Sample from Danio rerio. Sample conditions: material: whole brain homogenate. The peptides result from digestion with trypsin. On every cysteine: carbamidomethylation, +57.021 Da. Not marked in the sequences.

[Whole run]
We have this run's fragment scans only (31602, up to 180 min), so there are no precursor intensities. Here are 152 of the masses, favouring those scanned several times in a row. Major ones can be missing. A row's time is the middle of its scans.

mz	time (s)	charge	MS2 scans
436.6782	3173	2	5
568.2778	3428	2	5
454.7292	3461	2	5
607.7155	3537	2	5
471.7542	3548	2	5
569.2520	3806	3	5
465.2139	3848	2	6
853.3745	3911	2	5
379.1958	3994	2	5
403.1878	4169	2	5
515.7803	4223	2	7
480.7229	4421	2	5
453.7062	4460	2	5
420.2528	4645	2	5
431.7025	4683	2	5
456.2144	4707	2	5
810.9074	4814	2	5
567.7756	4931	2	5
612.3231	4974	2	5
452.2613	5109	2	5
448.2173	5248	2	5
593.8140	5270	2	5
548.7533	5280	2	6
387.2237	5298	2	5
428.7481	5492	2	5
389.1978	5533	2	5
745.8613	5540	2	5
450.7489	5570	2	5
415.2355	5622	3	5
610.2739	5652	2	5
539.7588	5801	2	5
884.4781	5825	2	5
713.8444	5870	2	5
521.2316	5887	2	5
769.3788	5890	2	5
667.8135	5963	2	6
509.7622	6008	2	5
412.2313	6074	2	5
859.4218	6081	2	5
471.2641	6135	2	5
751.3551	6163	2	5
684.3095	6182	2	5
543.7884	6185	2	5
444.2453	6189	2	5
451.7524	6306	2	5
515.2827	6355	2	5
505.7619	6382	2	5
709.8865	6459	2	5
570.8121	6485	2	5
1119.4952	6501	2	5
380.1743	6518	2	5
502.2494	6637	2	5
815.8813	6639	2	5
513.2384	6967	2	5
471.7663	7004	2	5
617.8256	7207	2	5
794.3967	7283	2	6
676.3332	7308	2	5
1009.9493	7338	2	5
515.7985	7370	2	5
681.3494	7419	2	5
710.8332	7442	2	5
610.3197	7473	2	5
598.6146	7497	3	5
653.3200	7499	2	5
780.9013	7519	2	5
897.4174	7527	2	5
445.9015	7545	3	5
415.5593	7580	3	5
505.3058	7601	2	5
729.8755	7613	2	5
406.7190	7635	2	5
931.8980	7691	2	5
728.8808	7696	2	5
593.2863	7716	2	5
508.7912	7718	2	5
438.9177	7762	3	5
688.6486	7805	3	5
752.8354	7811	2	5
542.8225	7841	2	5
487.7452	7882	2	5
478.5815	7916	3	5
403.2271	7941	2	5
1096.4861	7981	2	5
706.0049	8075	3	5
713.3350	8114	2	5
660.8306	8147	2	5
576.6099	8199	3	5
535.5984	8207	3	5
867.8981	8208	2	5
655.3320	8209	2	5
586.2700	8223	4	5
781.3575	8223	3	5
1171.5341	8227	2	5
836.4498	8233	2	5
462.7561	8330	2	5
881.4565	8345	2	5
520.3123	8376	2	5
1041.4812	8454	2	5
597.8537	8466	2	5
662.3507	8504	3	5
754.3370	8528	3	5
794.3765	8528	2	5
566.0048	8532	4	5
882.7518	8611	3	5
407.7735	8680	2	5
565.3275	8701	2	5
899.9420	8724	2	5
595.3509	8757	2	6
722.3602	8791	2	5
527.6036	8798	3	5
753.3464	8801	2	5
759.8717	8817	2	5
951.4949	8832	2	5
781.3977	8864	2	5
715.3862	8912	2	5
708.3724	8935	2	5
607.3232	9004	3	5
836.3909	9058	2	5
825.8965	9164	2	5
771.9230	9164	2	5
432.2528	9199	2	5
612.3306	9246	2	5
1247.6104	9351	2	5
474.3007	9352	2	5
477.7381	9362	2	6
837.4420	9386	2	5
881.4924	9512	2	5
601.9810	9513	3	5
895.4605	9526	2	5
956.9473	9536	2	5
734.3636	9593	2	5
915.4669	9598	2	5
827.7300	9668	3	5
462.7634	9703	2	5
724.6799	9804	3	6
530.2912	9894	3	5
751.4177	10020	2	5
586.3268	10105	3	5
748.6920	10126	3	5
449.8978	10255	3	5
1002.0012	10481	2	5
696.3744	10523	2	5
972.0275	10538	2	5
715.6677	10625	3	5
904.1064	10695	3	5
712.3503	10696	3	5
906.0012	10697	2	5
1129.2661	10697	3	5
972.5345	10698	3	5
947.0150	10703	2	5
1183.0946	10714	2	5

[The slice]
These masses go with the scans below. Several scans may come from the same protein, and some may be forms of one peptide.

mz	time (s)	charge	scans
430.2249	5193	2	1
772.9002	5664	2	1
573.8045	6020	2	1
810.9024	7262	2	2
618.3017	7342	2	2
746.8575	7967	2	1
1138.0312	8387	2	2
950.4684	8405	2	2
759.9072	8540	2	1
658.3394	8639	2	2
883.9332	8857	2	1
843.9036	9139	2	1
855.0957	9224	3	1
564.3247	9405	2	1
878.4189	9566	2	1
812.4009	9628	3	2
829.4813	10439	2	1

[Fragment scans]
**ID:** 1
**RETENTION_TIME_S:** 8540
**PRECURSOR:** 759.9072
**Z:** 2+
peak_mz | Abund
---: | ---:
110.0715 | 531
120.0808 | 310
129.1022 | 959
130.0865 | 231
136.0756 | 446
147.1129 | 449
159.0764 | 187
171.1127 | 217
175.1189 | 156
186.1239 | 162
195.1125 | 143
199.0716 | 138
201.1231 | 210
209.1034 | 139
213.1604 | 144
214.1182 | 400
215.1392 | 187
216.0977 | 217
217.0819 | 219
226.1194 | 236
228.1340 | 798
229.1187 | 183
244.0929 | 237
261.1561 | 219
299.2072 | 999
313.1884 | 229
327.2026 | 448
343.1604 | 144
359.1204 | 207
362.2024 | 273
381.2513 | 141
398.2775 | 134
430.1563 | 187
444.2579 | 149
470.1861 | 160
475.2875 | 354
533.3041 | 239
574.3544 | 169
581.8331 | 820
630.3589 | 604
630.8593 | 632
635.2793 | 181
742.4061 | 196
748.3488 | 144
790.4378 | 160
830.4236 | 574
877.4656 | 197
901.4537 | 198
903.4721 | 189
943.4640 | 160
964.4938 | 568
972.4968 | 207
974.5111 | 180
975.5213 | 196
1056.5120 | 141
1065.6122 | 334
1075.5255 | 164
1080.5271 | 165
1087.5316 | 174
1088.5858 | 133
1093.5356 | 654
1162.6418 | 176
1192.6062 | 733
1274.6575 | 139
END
Top candidate: LGGVVESSTDVLTNK [0.99]
Annotated peaks:
- 129.10: y1-H2O
- 130.09: y1-NH3
- 147.11: y1
- 171.11: b2
- 214.12: internal GGV
- 228.13: b3
- 261.16: y2
- 299.21: a4
- 313.19: internal GGVV
- 327.20: b4
- 362.20: y3
- 475.29: y4
- 574.35: y5
- 790.44: y7
- 830.42: b9
- 877.47: y8
- 964.49: y9
- 1075.53: y10-H2O
- 1093.54: y10
- 1192.61: y11
- 1274.66: y12-NH3

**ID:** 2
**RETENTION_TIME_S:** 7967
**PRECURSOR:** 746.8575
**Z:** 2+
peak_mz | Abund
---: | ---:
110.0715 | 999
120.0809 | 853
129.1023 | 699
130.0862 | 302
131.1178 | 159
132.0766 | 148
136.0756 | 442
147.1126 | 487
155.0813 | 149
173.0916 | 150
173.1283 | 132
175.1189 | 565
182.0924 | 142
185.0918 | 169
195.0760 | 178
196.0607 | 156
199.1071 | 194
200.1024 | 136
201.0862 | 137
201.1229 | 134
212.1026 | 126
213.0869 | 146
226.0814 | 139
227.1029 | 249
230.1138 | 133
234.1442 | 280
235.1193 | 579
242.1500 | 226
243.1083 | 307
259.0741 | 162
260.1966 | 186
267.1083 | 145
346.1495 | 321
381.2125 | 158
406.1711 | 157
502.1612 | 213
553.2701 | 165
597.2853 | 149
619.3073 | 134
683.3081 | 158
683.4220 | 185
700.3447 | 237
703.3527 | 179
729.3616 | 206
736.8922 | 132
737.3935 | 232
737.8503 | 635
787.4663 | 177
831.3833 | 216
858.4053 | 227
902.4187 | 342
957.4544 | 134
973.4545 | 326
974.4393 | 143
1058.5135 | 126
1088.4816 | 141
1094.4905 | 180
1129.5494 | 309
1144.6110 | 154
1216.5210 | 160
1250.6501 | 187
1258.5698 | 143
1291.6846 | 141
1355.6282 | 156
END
Top candidate: HPEATVNFSEFSK [0.99]
Annotated peaks:
- 110.07: imm H
- 120.08: imm F
- 129.10: y1-H2O
- 130.09: y1-NH3
- 147.11: y1
- 234.14: y2
- 235.12: b2
- 346.15: b3-H2O
- 381.21: y3
- 597.29: y5
- 737.85: p-H2O++
- 858.41: y7
- 1058.51: y9
- 1094.49: b10-H2O
- 1129.55: y10

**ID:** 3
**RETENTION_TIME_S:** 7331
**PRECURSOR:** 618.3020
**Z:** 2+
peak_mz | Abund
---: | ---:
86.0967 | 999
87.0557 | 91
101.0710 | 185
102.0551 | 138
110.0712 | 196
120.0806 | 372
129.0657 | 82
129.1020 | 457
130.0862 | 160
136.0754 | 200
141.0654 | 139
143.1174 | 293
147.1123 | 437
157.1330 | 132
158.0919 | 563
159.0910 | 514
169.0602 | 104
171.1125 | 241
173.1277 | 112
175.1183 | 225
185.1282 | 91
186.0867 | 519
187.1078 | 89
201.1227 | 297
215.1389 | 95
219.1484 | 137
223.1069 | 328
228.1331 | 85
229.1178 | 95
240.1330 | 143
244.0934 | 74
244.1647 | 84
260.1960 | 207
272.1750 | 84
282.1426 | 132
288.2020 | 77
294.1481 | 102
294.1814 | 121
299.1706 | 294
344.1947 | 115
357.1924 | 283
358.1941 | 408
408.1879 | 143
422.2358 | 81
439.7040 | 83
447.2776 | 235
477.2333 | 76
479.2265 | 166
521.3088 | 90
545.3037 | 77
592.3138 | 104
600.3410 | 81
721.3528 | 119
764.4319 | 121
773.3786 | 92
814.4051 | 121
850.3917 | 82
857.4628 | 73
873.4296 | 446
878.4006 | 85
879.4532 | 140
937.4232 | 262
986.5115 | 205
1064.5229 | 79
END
Top candidate: NALSEELANM(ox)K [0.99]
Annotated peaks:
- 86.10: imm L/I
- 87.06: a1
- 102.06: imm E
- 129.10: y1-H2O
- 130.09: y1-NH3
- 147.11: y1
- 158.09: a2
- 169.06: b2-NH3
- 186.09: b2
- 282.14: b3-NH3
- 294.15: y2
- 299.17: b3
- 344.19: y3-CH4SO
- 408.19: y3
- 479.23: y4
- 592.31: y5
- 721.35: y6
- 850.39: y7
- 873.43: y8-CH4SO
- 937.42: y8
- 986.51: y9-CH4SO
Probably co-isolated: VAGQDGSVVQFK (2+), giving b2 171.11, b3 228.13, y2 294.18, y3 422.24, y4 521.31, y7 764.43, y8 879.45

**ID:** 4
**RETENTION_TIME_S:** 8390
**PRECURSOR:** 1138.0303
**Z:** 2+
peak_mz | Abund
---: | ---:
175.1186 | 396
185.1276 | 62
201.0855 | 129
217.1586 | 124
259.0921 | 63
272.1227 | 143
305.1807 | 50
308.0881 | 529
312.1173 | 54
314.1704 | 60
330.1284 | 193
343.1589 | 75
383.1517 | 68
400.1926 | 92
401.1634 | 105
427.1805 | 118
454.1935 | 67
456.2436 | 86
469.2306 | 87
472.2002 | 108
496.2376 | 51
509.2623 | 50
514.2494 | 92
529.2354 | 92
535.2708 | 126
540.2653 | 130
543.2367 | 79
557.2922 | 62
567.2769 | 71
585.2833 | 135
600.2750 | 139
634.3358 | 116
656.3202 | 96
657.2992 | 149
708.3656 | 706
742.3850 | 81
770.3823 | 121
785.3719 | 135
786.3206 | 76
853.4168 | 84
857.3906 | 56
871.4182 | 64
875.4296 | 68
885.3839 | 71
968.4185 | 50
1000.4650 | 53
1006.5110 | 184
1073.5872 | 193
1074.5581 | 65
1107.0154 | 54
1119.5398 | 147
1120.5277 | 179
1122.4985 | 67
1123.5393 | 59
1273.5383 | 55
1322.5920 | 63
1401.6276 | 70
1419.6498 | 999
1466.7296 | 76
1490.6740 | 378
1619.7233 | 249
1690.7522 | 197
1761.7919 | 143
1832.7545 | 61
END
Top candidate: LAEEAAAEAPAEEETEVTESAK [0.99]
Annotated peaks:
- 185.13: b2
- 272.12: internal EAA
- 305.18: y3
- 312.12: internal AEE-H2O
- 314.17: b3
- 330.13: internal AEE
- 343.16: internal EAAA
- 401.16: internal AEEA
- 427.18: internal PAEE
- 496.24: b5-H2O
- 514.25: b5
- 535.27: y5
- 557.29: a6
- 567.28: b6-H2O
- 585.28: b6
- 634.34: y6
- 656.32: b7
- 785.37: b8
- 1122.50: y10
- 1322.59: y12
- 1401.63: y13-H2O
- 1419.65: y13
- 1490.67: y14
- 1619.72: y15
- 1690.75: y16
- 1761.79: y17

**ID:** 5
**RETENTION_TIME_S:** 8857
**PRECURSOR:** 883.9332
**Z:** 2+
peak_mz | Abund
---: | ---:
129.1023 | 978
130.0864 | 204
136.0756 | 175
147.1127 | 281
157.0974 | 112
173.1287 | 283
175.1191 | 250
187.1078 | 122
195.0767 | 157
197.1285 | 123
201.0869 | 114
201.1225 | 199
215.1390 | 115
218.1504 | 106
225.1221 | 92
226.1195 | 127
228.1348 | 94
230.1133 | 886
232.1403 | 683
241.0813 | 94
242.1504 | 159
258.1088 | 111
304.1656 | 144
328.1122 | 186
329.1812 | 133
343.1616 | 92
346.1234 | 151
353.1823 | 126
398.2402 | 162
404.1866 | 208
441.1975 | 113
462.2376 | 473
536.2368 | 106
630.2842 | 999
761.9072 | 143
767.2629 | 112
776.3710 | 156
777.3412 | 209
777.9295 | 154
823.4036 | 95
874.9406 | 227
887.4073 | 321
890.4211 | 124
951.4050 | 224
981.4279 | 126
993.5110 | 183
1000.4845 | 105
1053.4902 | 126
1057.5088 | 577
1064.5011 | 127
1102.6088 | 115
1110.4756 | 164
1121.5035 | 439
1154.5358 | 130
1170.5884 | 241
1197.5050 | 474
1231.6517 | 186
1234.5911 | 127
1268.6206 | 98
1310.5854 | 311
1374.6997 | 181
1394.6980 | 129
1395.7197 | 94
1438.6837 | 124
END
Top candidate: TQVGFIGLGNM(ox)GNPM(ox)AK [0.99]
Annotated peaks:
- 129.10: y1-H2O
- 130.09: y1-NH3
- 147.11: y1
- 201.12: y2-NH3
- 218.15: y2
- 228.13: internal GLG
- 230.11: b2
- 304.17: internal VGF
- 329.18: b3
- 398.24: y4-CH4SO
- 462.24: y4
- 887.41: y9-CH4SO
- 951.41: y9
- 1000.48: y10-CH4SO
- 1057.51: y11-CH4SO
- 1121.50: y11
- 1170.59: y12-CH4SO
- 1234.59: y12
- 1438.68: y14

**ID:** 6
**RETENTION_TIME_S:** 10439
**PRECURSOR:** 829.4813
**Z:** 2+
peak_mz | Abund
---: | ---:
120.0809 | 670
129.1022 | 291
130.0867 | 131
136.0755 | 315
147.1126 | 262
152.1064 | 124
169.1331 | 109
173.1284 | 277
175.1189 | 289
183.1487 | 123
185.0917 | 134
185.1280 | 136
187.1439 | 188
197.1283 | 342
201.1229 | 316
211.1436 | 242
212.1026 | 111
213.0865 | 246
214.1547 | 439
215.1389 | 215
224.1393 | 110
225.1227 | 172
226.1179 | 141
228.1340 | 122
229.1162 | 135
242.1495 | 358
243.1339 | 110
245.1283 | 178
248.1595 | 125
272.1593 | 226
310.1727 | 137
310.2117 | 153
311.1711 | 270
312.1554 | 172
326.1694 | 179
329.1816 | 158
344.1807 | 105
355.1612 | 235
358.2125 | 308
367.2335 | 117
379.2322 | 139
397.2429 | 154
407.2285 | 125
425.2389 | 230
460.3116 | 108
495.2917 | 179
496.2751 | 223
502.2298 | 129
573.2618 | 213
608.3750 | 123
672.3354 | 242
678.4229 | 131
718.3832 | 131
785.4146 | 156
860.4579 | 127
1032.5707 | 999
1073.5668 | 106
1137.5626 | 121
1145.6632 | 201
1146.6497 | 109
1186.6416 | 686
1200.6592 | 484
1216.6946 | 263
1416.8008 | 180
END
Top candidate: QLSIALPQEFAVLTK [0.99]
Annotated peaks:
- 120.08: imm F
- 129.10: y1-H2O
- 130.09: y1-NH3
- 147.11: y1
- 214.15: a2
- 224.14: b2-H2O
- 225.12: b2-NH3
- 242.15: b2
- 248.16: y2
- 272.16: internal SIA
- 311.17: b3-H2O
- 312.16: b3-NH3
- 329.18: b3
- 355.16: internal PQE
- 425.24: b4-NH3
- 460.31: y4
- 495.29: b5-H2O
- 496.28: b5-NH3
- 502.23: internal PQEF
- 573.26: internal PQEFA
- 608.38: b6-H2O
- 672.34: internal PQEFAV
- 678.42: y6
- 1032.57: y9
- 1145.66: y10
- 1216.69: y11
- 1416.80: y13

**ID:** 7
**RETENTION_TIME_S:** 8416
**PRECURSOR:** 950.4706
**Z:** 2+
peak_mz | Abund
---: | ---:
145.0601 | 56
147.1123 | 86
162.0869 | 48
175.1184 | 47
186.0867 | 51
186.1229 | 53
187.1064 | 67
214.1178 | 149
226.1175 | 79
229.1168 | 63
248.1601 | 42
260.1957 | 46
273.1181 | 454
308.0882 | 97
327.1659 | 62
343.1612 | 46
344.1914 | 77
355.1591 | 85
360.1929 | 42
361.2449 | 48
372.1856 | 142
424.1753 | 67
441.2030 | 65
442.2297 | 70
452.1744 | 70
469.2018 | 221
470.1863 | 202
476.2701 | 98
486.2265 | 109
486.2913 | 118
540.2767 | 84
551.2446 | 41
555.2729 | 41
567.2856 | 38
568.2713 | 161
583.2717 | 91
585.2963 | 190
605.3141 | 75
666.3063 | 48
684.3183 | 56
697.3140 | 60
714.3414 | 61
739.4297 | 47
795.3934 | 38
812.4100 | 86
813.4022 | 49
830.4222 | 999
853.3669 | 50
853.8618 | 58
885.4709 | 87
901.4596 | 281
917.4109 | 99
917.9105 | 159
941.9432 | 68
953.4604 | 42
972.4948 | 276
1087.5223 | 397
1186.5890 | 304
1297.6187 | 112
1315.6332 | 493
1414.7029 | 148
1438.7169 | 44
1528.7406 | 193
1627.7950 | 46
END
Top candidate: RLDAEEPEGGAGLAQMQK [0.45]
Annotated peaks:
- 147.11: y1
- 186.09: internal GGA
- 469.20: internal PEGGAG
- 567.29: b5-H2O
- 568.27: b5-NH3
- 585.30: b5
- 605.31: y5
- 697.31: b6-NH3
- 714.34: b6
- 941.94: p-NH3++
- 1186.59: y12
- 1297.62: y13-H2O
- 1315.63: y13

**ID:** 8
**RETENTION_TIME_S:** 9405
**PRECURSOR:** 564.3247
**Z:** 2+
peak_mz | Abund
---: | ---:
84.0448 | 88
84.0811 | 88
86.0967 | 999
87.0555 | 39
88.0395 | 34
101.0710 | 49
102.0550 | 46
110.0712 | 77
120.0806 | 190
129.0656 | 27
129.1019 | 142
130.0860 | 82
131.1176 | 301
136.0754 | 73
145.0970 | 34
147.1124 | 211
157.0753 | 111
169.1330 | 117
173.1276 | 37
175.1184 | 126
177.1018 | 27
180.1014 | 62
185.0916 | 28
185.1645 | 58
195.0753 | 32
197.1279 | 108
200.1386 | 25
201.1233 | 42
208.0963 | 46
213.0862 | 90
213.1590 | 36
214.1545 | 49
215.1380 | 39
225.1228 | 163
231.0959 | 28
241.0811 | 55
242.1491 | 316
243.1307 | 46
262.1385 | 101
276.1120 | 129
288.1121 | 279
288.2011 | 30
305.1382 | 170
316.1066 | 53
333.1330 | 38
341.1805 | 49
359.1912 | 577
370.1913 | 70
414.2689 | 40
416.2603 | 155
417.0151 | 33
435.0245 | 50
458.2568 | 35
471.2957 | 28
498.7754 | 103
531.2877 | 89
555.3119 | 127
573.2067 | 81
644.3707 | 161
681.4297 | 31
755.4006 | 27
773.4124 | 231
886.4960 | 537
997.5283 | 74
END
Top candidate: LQLELDQLR [0.99]
Annotated peaks:
- 84.04: imm E-H2O
- 86.10: imm L/I
- 88.04: imm D
- 101.07: imm Q
- 102.06: imm E
- 175.12: y1
- 214.15: a2
- 215.14: internal LE-CO
- 225.12: b2-NH3
- 242.15: b2
- 243.13: internal LE
- 288.20: y2
- 416.26: y3
- 498.78: y8-H2O++
- 531.29: y4
- 555.31: p-H2O++
- 644.37: y5
- 755.40: y6-H2O
- 773.41: y6
- 886.50: y7
- 997.53: y8-NH3

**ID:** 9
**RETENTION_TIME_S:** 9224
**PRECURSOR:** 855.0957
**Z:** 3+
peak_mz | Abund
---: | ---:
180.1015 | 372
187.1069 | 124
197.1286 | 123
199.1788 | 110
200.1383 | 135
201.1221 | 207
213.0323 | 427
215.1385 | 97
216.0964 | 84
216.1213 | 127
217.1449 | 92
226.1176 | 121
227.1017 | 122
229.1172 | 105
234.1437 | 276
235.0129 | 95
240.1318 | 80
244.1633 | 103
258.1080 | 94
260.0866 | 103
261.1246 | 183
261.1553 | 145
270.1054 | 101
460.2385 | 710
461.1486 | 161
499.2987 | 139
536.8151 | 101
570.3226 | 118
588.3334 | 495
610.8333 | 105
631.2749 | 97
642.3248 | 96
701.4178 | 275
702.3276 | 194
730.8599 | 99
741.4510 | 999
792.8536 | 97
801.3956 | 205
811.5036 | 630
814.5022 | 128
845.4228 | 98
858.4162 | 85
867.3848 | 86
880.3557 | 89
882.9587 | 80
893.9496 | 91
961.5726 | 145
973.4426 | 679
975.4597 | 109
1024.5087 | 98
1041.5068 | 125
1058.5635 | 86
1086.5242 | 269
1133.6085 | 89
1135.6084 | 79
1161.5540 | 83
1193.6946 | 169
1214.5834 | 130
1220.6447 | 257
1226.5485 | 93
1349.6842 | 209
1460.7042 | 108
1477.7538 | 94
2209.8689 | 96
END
Top candidate: KISDEEVGDIQESGDFLIKPESK [0.99]
Annotated peaks:
- 201.12: internal IS
- 227.10: internal PE
- 229.12: internal EV
- 234.14: y2
- 258.11: internal QE
- 260.09: internal SGD
- 460.24: y4
- 461.15: internal SDEE
- 570.32: y5-H2O
- 588.33: y5
- 610.83: y11++
- 701.42: y6
- 702.33: b6
- 730.86: y13-NH3++
- 792.85: b15-H2O++
- 801.40: b7
- 814.50: y7
- 858.42: b8
- 961.57: y8
- 973.44: b9
- 1086.52: b10
- 1133.61: y10
- 1161.55: y21++
- 1214.58: b11
- 1220.64: y11
- 1349.68: y12
- 1460.70: y13-NH3
- 1477.75: y13

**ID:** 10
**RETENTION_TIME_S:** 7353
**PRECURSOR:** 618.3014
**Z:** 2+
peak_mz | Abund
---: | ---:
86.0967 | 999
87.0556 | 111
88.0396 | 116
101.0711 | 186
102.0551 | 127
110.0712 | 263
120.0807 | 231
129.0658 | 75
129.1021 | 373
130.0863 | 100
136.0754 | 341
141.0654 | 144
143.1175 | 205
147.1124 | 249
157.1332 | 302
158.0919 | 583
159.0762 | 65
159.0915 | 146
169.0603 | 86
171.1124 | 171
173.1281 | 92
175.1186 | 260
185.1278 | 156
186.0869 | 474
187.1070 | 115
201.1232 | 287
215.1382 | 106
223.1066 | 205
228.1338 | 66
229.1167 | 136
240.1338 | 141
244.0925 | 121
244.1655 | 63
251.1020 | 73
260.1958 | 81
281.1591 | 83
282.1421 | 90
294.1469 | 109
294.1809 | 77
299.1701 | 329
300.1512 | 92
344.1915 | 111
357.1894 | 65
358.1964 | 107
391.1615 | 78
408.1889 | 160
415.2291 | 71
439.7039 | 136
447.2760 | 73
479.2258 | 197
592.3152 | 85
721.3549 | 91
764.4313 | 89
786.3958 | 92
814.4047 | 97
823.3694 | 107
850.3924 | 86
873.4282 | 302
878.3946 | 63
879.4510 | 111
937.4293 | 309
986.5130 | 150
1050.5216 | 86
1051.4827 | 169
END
The same precursor as scan 3 and at about the same time. Shared peaks include that scan's y1, y2, y3, y4, y5, y6, y7 and y8.
Top candidate: NALSEELANM(ox)K [0.99]
Annotated peaks:
- 86.10: imm L/I
- 87.06: a1
- 102.06: imm E
- 129.10: y1-H2O
- 130.09: y1-NH3
- 147.11: y1
- 158.09: a2
- 169.06: b2-NH3
- 186.09: b2
- 281.16: b3-H2O
- 282.14: b3-NH3
- 294.15: y2
- 299.17: b3
- 344.19: y3-CH4SO
- 391.16: y3-NH3
- 408.19: y3
- 415.23: y4-CH4SO
- 479.23: y4
- 592.32: y5
- 721.35: y6
- 786.40: y7-CH4SO
- 850.39: y7
- 873.43: y8-CH4SO
- 937.43: y8
- 986.51: y9-CH4SO
- 1050.52: y9

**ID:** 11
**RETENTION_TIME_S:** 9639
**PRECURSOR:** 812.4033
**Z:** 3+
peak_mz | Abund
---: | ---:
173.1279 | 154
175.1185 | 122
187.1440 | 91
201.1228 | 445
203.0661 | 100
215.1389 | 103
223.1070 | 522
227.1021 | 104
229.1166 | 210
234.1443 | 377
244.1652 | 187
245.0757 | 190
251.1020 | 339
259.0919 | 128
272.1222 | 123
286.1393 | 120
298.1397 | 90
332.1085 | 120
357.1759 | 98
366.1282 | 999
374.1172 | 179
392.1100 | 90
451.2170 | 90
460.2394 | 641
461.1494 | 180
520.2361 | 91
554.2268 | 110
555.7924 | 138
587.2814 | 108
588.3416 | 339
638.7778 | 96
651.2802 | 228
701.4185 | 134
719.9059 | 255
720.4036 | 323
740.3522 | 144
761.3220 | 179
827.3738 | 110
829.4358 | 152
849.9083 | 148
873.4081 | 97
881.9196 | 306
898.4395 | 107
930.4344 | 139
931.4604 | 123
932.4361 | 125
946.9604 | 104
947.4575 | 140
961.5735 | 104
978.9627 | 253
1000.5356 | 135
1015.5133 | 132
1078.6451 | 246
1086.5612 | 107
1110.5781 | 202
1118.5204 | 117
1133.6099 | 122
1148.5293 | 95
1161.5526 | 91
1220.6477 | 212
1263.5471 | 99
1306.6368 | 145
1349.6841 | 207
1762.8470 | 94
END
Compared with scan 9, the neutral mass is about 128.08 Da lighter. Recurring here: that scan's y4, y5, y6, y8, y10, y11, y12 and y21++.
Top candidate: ISDEEVGDIQESGDFLIKPESK [0.90]
Annotated peaks:
- 173.13: a2
- 201.12: b2
- 234.14: y2
- 272.12: internal VGD
- 286.14: internal EVG
- 298.14: b3-H2O
- 332.11: internal SDE
- 357.18: internal DIQ
- 374.12: internal DEE
- 460.24: y4
- 461.15: internal SDEE
- 588.34: y5
- 701.42: y6
- 961.57: y8
- 1133.61: y10
- 1161.55: y21++
- 1220.65: y11
- 1349.68: y12

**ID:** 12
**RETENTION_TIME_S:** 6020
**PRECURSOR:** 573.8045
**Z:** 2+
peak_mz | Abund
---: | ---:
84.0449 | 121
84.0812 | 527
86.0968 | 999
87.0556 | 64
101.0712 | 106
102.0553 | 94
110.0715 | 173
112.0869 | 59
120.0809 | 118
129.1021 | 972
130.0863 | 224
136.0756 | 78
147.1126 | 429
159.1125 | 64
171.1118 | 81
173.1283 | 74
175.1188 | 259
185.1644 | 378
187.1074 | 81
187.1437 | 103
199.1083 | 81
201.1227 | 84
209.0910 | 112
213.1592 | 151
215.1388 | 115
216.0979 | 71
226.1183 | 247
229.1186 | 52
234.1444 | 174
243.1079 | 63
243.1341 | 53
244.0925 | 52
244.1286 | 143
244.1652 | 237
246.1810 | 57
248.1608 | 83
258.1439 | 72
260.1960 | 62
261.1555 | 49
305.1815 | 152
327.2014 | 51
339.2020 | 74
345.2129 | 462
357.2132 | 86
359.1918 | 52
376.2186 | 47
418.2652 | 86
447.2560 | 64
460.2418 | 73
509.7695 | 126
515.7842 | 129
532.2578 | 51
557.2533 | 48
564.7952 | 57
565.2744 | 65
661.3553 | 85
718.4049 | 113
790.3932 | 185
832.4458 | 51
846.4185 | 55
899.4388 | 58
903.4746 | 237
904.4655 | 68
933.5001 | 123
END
Top candidate: DKLENELASK [0.99]
Annotated peaks:
- 84.04: imm E-H2O
- 84.08: imm K-NH3
- 86.10: imm L/I
- 87.06: imm N
- 102.06: imm E
- 129.10: y1-H2O
- 130.09: y1-NH3
- 147.11: y1
- 226.12: b2-H2O
- 234.14: y2
- 244.13: b2
- 305.18: y3
- 339.20: b3-H2O
- 357.21: b3
- 418.27: y4
- 564.80: p-H2O++
- 661.36: y6
- 790.39: y7
- 903.47: y8

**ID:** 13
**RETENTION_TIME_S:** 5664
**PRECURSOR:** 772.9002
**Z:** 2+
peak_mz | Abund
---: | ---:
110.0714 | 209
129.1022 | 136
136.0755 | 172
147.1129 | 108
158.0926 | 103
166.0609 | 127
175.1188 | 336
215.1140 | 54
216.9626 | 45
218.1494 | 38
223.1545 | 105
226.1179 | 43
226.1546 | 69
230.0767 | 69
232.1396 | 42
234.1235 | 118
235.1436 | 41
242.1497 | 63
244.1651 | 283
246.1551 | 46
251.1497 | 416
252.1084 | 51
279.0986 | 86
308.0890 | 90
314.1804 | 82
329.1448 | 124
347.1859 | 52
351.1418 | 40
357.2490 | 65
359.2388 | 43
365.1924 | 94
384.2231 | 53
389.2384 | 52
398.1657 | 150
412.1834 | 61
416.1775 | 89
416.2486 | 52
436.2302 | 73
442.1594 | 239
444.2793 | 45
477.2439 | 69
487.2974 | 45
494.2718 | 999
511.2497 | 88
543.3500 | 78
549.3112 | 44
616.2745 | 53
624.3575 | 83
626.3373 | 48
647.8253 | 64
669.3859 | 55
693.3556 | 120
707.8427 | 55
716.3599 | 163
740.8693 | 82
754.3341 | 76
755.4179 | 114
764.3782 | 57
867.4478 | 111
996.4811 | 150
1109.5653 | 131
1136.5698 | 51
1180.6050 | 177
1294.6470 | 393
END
Top candidate: LHNALENEHQLAR [0.99]
Annotated peaks:
- 110.07: imm H
- 158.09: y1-NH3
- 175.12: y1
- 223.15: a2
- 246.16: y2
- 251.15: b2
- 347.19: b3-H2O
- 359.24: y3
- 365.19: b3
- 436.23: b4
- 487.30: y4
- 549.31: b5
- 624.36: y5
- 647.83: y11++
- 707.84: y12-NH3++
- 716.36: y12++
- 764.38: p-NH3++
- 867.45: y7
- 996.48: y8
- 1109.57: y9
- 1180.61: y10
- 1294.65: y11

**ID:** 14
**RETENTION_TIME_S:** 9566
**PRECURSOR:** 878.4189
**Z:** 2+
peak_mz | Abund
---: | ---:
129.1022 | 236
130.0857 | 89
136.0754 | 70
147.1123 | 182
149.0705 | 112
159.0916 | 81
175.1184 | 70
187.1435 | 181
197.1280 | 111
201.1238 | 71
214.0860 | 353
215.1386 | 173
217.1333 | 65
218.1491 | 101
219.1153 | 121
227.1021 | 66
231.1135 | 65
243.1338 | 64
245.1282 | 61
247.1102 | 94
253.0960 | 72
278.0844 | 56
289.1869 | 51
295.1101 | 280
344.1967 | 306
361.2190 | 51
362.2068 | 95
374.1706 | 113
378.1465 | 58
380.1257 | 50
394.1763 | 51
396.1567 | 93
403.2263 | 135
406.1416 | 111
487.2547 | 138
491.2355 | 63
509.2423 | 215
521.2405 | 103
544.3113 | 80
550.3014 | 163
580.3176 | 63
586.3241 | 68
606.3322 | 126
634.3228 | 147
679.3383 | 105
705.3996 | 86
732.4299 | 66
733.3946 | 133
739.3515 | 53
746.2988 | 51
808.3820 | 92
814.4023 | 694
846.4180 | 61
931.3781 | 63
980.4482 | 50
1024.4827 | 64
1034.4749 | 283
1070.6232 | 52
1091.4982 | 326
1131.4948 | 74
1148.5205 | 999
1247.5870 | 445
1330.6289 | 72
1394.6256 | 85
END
Top candidate: LTFM(ox)VGGPEEEFNAAK [0.99]
Annotated peaks:
- 129.10: y1-H2O
- 130.09: y1-NH3
- 147.11: y1
- 187.14: a2
- 197.13: b2-H2O
- 201.12: y2-NH3
- 215.14: b2
- 218.15: y2
- 219.12: internal M(ox)V-CO
- 227.10: internal PE
- 247.11: internal M(ox)V
- 289.19: y3
- 295.11: internal FM(ox)
- 344.20: b3-H2O
- 362.21: b3
- 378.15: internal TFM(ox)-H2O
- 394.18: internal FM(ox)V
- 396.16: internal TFM(ox)
- 403.23: y4
- 491.24: b4-H2O
- 509.24: b4
- 544.31: b5-CH4SO
- 550.30: y5
- 679.34: y6
- 746.30: internal PEEEFN
- 808.38: y7
- 846.42: p-CH4SO++
- 1034.47: y9
- 1091.50: y10
- 1131.49: y11-NH3
- 1148.52: y11
- 1247.59: y12
- 1330.63: y13-CH4SO
- 1394.63: y13

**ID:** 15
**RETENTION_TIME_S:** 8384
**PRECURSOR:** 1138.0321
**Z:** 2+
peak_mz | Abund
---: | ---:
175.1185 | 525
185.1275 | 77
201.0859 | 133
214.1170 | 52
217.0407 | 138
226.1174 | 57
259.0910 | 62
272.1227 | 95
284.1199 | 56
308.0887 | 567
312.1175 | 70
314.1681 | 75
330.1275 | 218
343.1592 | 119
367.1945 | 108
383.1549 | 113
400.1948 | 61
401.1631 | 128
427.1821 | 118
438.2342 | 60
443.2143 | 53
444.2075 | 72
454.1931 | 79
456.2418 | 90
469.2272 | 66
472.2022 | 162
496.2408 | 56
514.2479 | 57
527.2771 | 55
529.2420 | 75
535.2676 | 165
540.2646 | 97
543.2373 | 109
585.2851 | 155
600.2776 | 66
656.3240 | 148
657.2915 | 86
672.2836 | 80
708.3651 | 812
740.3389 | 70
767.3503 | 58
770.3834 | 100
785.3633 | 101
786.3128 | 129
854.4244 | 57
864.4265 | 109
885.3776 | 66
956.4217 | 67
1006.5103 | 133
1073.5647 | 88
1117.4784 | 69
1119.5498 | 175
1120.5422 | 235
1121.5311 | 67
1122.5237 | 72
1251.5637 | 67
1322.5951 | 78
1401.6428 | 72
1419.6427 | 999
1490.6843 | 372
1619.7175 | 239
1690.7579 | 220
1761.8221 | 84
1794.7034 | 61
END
Same precursor as scan 4 and at about the same time. The peaks in common include that scan's y5, y10, y12, y13, y14, y15, y16 and y17.
Top candidate: LAEEAAAEAPAEEETEVTESAK [0.99]
Annotated peaks:
- 185.13: b2
- 214.12: internal AAA
- 272.12: internal EAA
- 312.12: internal AEE-H2O
- 314.17: b3
- 330.13: internal AEE
- 343.16: internal EAAA
- 401.16: internal AEEA
- 427.18: internal PAEE
- 443.21: b4
- 496.24: b5-H2O
- 514.25: b5
- 535.27: y5
- 585.29: b6
- 656.32: b7
- 767.35: b8-H2O
- 785.36: b8
- 864.43: y8
- 1122.52: y10
- 1251.56: y11
- 1322.60: y12
- 1401.64: y13-H2O
- 1419.64: y13
- 1490.68: y14
- 1619.72: y15
- 1690.76: y16
- 1761.82: y17

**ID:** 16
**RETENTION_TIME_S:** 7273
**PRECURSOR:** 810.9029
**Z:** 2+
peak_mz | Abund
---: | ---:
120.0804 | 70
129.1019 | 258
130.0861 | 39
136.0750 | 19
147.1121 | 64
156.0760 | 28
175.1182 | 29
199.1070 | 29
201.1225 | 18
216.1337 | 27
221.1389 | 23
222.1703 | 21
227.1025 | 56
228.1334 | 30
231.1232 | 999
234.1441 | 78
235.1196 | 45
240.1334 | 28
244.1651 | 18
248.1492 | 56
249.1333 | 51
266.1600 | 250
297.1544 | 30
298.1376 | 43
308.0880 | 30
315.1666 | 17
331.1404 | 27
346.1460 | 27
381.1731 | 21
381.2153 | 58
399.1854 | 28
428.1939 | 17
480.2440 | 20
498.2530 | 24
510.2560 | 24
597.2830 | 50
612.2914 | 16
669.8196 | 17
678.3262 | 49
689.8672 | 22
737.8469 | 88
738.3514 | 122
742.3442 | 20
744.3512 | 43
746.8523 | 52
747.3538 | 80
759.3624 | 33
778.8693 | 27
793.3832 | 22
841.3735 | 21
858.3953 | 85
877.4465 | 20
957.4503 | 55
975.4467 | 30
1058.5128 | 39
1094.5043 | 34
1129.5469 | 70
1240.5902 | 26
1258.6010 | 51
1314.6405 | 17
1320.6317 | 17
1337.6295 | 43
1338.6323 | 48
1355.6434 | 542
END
Relative to scan 2, this peptide measures about 128.09 Da heavier. Recurring here: scan 2's y1, y2, y3, y5, y7, y9 and y10.
Top candidate: KHPEATVNFSEFSK [0.99]
Annotated peaks:
- 120.08: imm F
- 129.10: y1-H2O
- 130.09: y1-NH3
- 147.11: y1
- 199.11: internal PE-CO
- 201.12: internal TV
- 216.13: y2-H2O
- 227.10: internal PE
- 234.14: y2
- 235.12: internal HP
- 248.15: b2-H2O
- 249.13: b2-NH3
- 266.16: b2
- 297.15: internal TVN-H2O
- 298.14: internal PEA
- 315.17: internal TVN
- 381.22: y3
- 399.19: internal PEAT
- 498.25: internal PEATV
- 510.26: y4
- 597.28: y5
- 612.29: b11-NH3++
- 669.82: y12-NH3++
- 678.33: y12++
- 737.85: b13++
- 738.35: b13++ M+1
- 744.35: y6
- 746.85: y13++
- 747.35: y13++ M+1
- 841.37: y7-NH3
- 858.40: y7
- 877.45: b8
- 957.45: y8
- 1058.51: y9
- 1129.55: y10
- 1240.59: b11
- 1258.60: y11
- 1337.63: y12-H2O
- 1338.63: y12-NH3
- 1355.64: y12

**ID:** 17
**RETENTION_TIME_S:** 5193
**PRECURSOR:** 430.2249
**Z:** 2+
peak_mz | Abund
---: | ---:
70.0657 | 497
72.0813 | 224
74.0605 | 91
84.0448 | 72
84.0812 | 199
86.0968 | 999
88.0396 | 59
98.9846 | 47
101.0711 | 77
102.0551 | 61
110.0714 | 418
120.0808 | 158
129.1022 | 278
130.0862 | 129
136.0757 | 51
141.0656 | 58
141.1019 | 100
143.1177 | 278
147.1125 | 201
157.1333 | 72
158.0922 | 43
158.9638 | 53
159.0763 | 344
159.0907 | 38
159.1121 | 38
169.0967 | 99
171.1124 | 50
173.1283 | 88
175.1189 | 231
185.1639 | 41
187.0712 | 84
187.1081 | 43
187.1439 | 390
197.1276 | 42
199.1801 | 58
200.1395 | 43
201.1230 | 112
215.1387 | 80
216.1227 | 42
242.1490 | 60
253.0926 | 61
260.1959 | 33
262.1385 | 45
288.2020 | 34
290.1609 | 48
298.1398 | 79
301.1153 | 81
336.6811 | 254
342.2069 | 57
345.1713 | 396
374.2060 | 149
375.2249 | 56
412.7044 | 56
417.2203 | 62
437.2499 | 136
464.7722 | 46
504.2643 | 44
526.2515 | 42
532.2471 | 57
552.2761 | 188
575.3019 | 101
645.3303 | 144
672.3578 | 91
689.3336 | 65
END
Top candidate: GIHDYVR [0.90]
Annotated peaks:
- 72.08: imm V
- 86.10: imm L/I
- 88.04: imm D
- 110.07: imm H
- 136.08: imm Y
- 143.12: a2
- 158.09: y1-NH3
- 171.11: b2
- 175.12: y1
- 290.16: b3-H2O
- 345.17: y5++
- 437.25: y3
- 552.28: y4
- 689.33: y5
Probably co-isolated: DAPAELDK (2+), giving y1 147.11, b2 187.07, y2 262.14, y3 375.22, y4 504.26, y5 575.30, y6 672.36

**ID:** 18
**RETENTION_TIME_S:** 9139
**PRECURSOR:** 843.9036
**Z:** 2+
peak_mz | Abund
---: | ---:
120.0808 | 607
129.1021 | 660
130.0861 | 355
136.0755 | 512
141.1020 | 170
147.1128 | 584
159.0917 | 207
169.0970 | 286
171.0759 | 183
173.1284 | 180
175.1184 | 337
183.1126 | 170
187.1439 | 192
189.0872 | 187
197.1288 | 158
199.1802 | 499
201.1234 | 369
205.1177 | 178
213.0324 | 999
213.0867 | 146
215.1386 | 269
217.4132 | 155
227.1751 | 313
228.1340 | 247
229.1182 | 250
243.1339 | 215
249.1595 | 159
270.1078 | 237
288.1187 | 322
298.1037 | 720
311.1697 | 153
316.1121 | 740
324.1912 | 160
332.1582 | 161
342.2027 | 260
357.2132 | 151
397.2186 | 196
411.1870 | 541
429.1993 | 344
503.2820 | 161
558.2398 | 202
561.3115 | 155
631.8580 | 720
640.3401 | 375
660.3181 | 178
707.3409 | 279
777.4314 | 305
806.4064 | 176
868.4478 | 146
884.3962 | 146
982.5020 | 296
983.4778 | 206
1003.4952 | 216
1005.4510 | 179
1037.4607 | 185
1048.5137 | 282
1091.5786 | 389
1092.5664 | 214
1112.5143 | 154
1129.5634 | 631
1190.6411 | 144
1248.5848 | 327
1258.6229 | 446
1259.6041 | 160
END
Top candidate: (ac)-GDTLEFNDIHQEVK [0.99]
Annotated peaks:
- 120.08: imm F
- 129.10: y1-H2O
- 130.09: y1-NH3
- 147.11: y1
- 288.12: a3
- 298.10: b3-H2O
- 316.11: b3
- 357.21: y3-H2O
- 411.19: b4-H2O
- 429.20: b4
- 503.28: y4
- 558.24: b5
- 640.34: y5
- 868.45: y7
- 982.50: y8
- 1129.56: y9
- 1258.62: y10

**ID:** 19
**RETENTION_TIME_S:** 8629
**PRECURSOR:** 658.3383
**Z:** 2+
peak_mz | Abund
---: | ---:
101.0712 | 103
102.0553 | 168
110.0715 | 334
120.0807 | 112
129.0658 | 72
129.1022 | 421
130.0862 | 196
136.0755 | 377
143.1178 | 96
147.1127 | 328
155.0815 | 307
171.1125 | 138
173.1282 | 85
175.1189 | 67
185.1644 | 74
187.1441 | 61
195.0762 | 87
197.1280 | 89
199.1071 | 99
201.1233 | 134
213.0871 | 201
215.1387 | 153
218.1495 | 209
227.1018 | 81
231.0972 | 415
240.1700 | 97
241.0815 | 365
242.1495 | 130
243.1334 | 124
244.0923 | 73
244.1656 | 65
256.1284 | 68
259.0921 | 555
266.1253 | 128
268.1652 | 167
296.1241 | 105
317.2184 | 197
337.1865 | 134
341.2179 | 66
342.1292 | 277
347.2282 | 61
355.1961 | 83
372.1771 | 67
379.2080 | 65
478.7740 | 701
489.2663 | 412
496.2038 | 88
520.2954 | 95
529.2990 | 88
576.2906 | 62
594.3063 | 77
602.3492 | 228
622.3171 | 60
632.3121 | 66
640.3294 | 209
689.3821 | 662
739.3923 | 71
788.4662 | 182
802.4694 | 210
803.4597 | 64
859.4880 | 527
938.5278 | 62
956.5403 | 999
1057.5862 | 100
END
Top candidate: EETPGLSIGDVAK [0.99]
Annotated peaks:
- 102.06: a1
- 129.10: y1-H2O
- 130.09: y1-NH3
- 143.12: internal GL-CO
- 147.11: y1
- 155.08: internal PG
- 171.11: internal GL
- 199.11: internal TP
- 201.12: y2-NH3
- 218.15: y2
- 231.10: a2
- 241.08: b2-H2O
- 256.13: internal TPG
- 259.09: b2
- 268.17: internal PGL
- 317.22: y3
- 342.13: b3-H2O
- 355.20: internal PGLS
- 478.77: y10++
- 489.27: y5
- 496.20: b5-H2O
- 520.30: y11-H2O++
- 529.30: y11++
- 602.35: y6
- 689.38: y7
- 802.47: y8
- 859.49: y9
- 938.53: y10-H2O
- 956.54: y10
- 1057.59: y11

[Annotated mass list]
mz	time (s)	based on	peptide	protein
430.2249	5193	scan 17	GIHDYVR	dkc1
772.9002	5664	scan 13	LHNALENEHQLAR	dkc1
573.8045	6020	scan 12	DKLENELASK	ppfia3
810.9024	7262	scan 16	KHPEATVNFSEFSK	hmgb1a
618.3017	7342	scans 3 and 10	NALSEELANM(ox)K	ppfia3
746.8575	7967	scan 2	HPEATVNFSEFSK	hmgb1a
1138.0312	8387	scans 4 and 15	LAEEAAAEAPAEEETEVTESAK	dkc1
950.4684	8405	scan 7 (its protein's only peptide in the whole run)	RLDAEEPEGGAGLAQMQK (only a guess)	galnt10, if the peptide is right (rests on one peptide)
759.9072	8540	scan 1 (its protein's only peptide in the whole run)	LGGVVESSTDVLTNK	zc3h11a (rests on one peptide)
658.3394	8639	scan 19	EETPGLSIGDVAK	hmgb1a
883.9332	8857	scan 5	TQVGFIGLGNM(ox)GNPM(ox)AK	hibadhb
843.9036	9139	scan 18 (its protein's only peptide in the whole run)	(ac)-GDTLEFNDIHQEVK	ssrp1a (rests on one peptide)
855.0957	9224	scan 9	KISDEEVGDIQESGDFLIKPESK	dkc1
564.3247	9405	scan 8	LQLELDQLR	ppfia3
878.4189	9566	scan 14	LTFM(ox)VGGPEEEFNAAK	hibadhb
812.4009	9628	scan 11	ISDEEVGDIQESGDFLIKPESK	dkc1
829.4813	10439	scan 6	QLSIALPQEFAVLTK	ppfia3

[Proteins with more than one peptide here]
- Scans 2, 16 and 19: 3 peptides of High mobility group box 1a (hmgb1a, Q6NX86). These scans cover residues 29-42 and 114-126 of its 205 residues.
- Scans 3, 6, 8, 10 and 12: 4 peptides of Liprin-alpha-3 isoform X1 (ppfia3, A0AC58J2D5). These scans cover residues 104-118, 353-362, 486-496 and 516-524 of its 1226 residues.
- Scans 4, 9, 11, 13, 15 and 17: 5 peptides of H/ACA ribonucleoprotein complex subunit DKC1 (dkc1, F1Q749). These scans cover residues 16-38, 77-83, 154-166 and 469-490 of its 506 residues.
- Scans 5 and 14: 2 peptides of 3-hydroxyisobutyrate dehydrogenase (hibadhb, Q7SXJ4). These scans cover residues 33-49 and 164-179 of its 329 residues.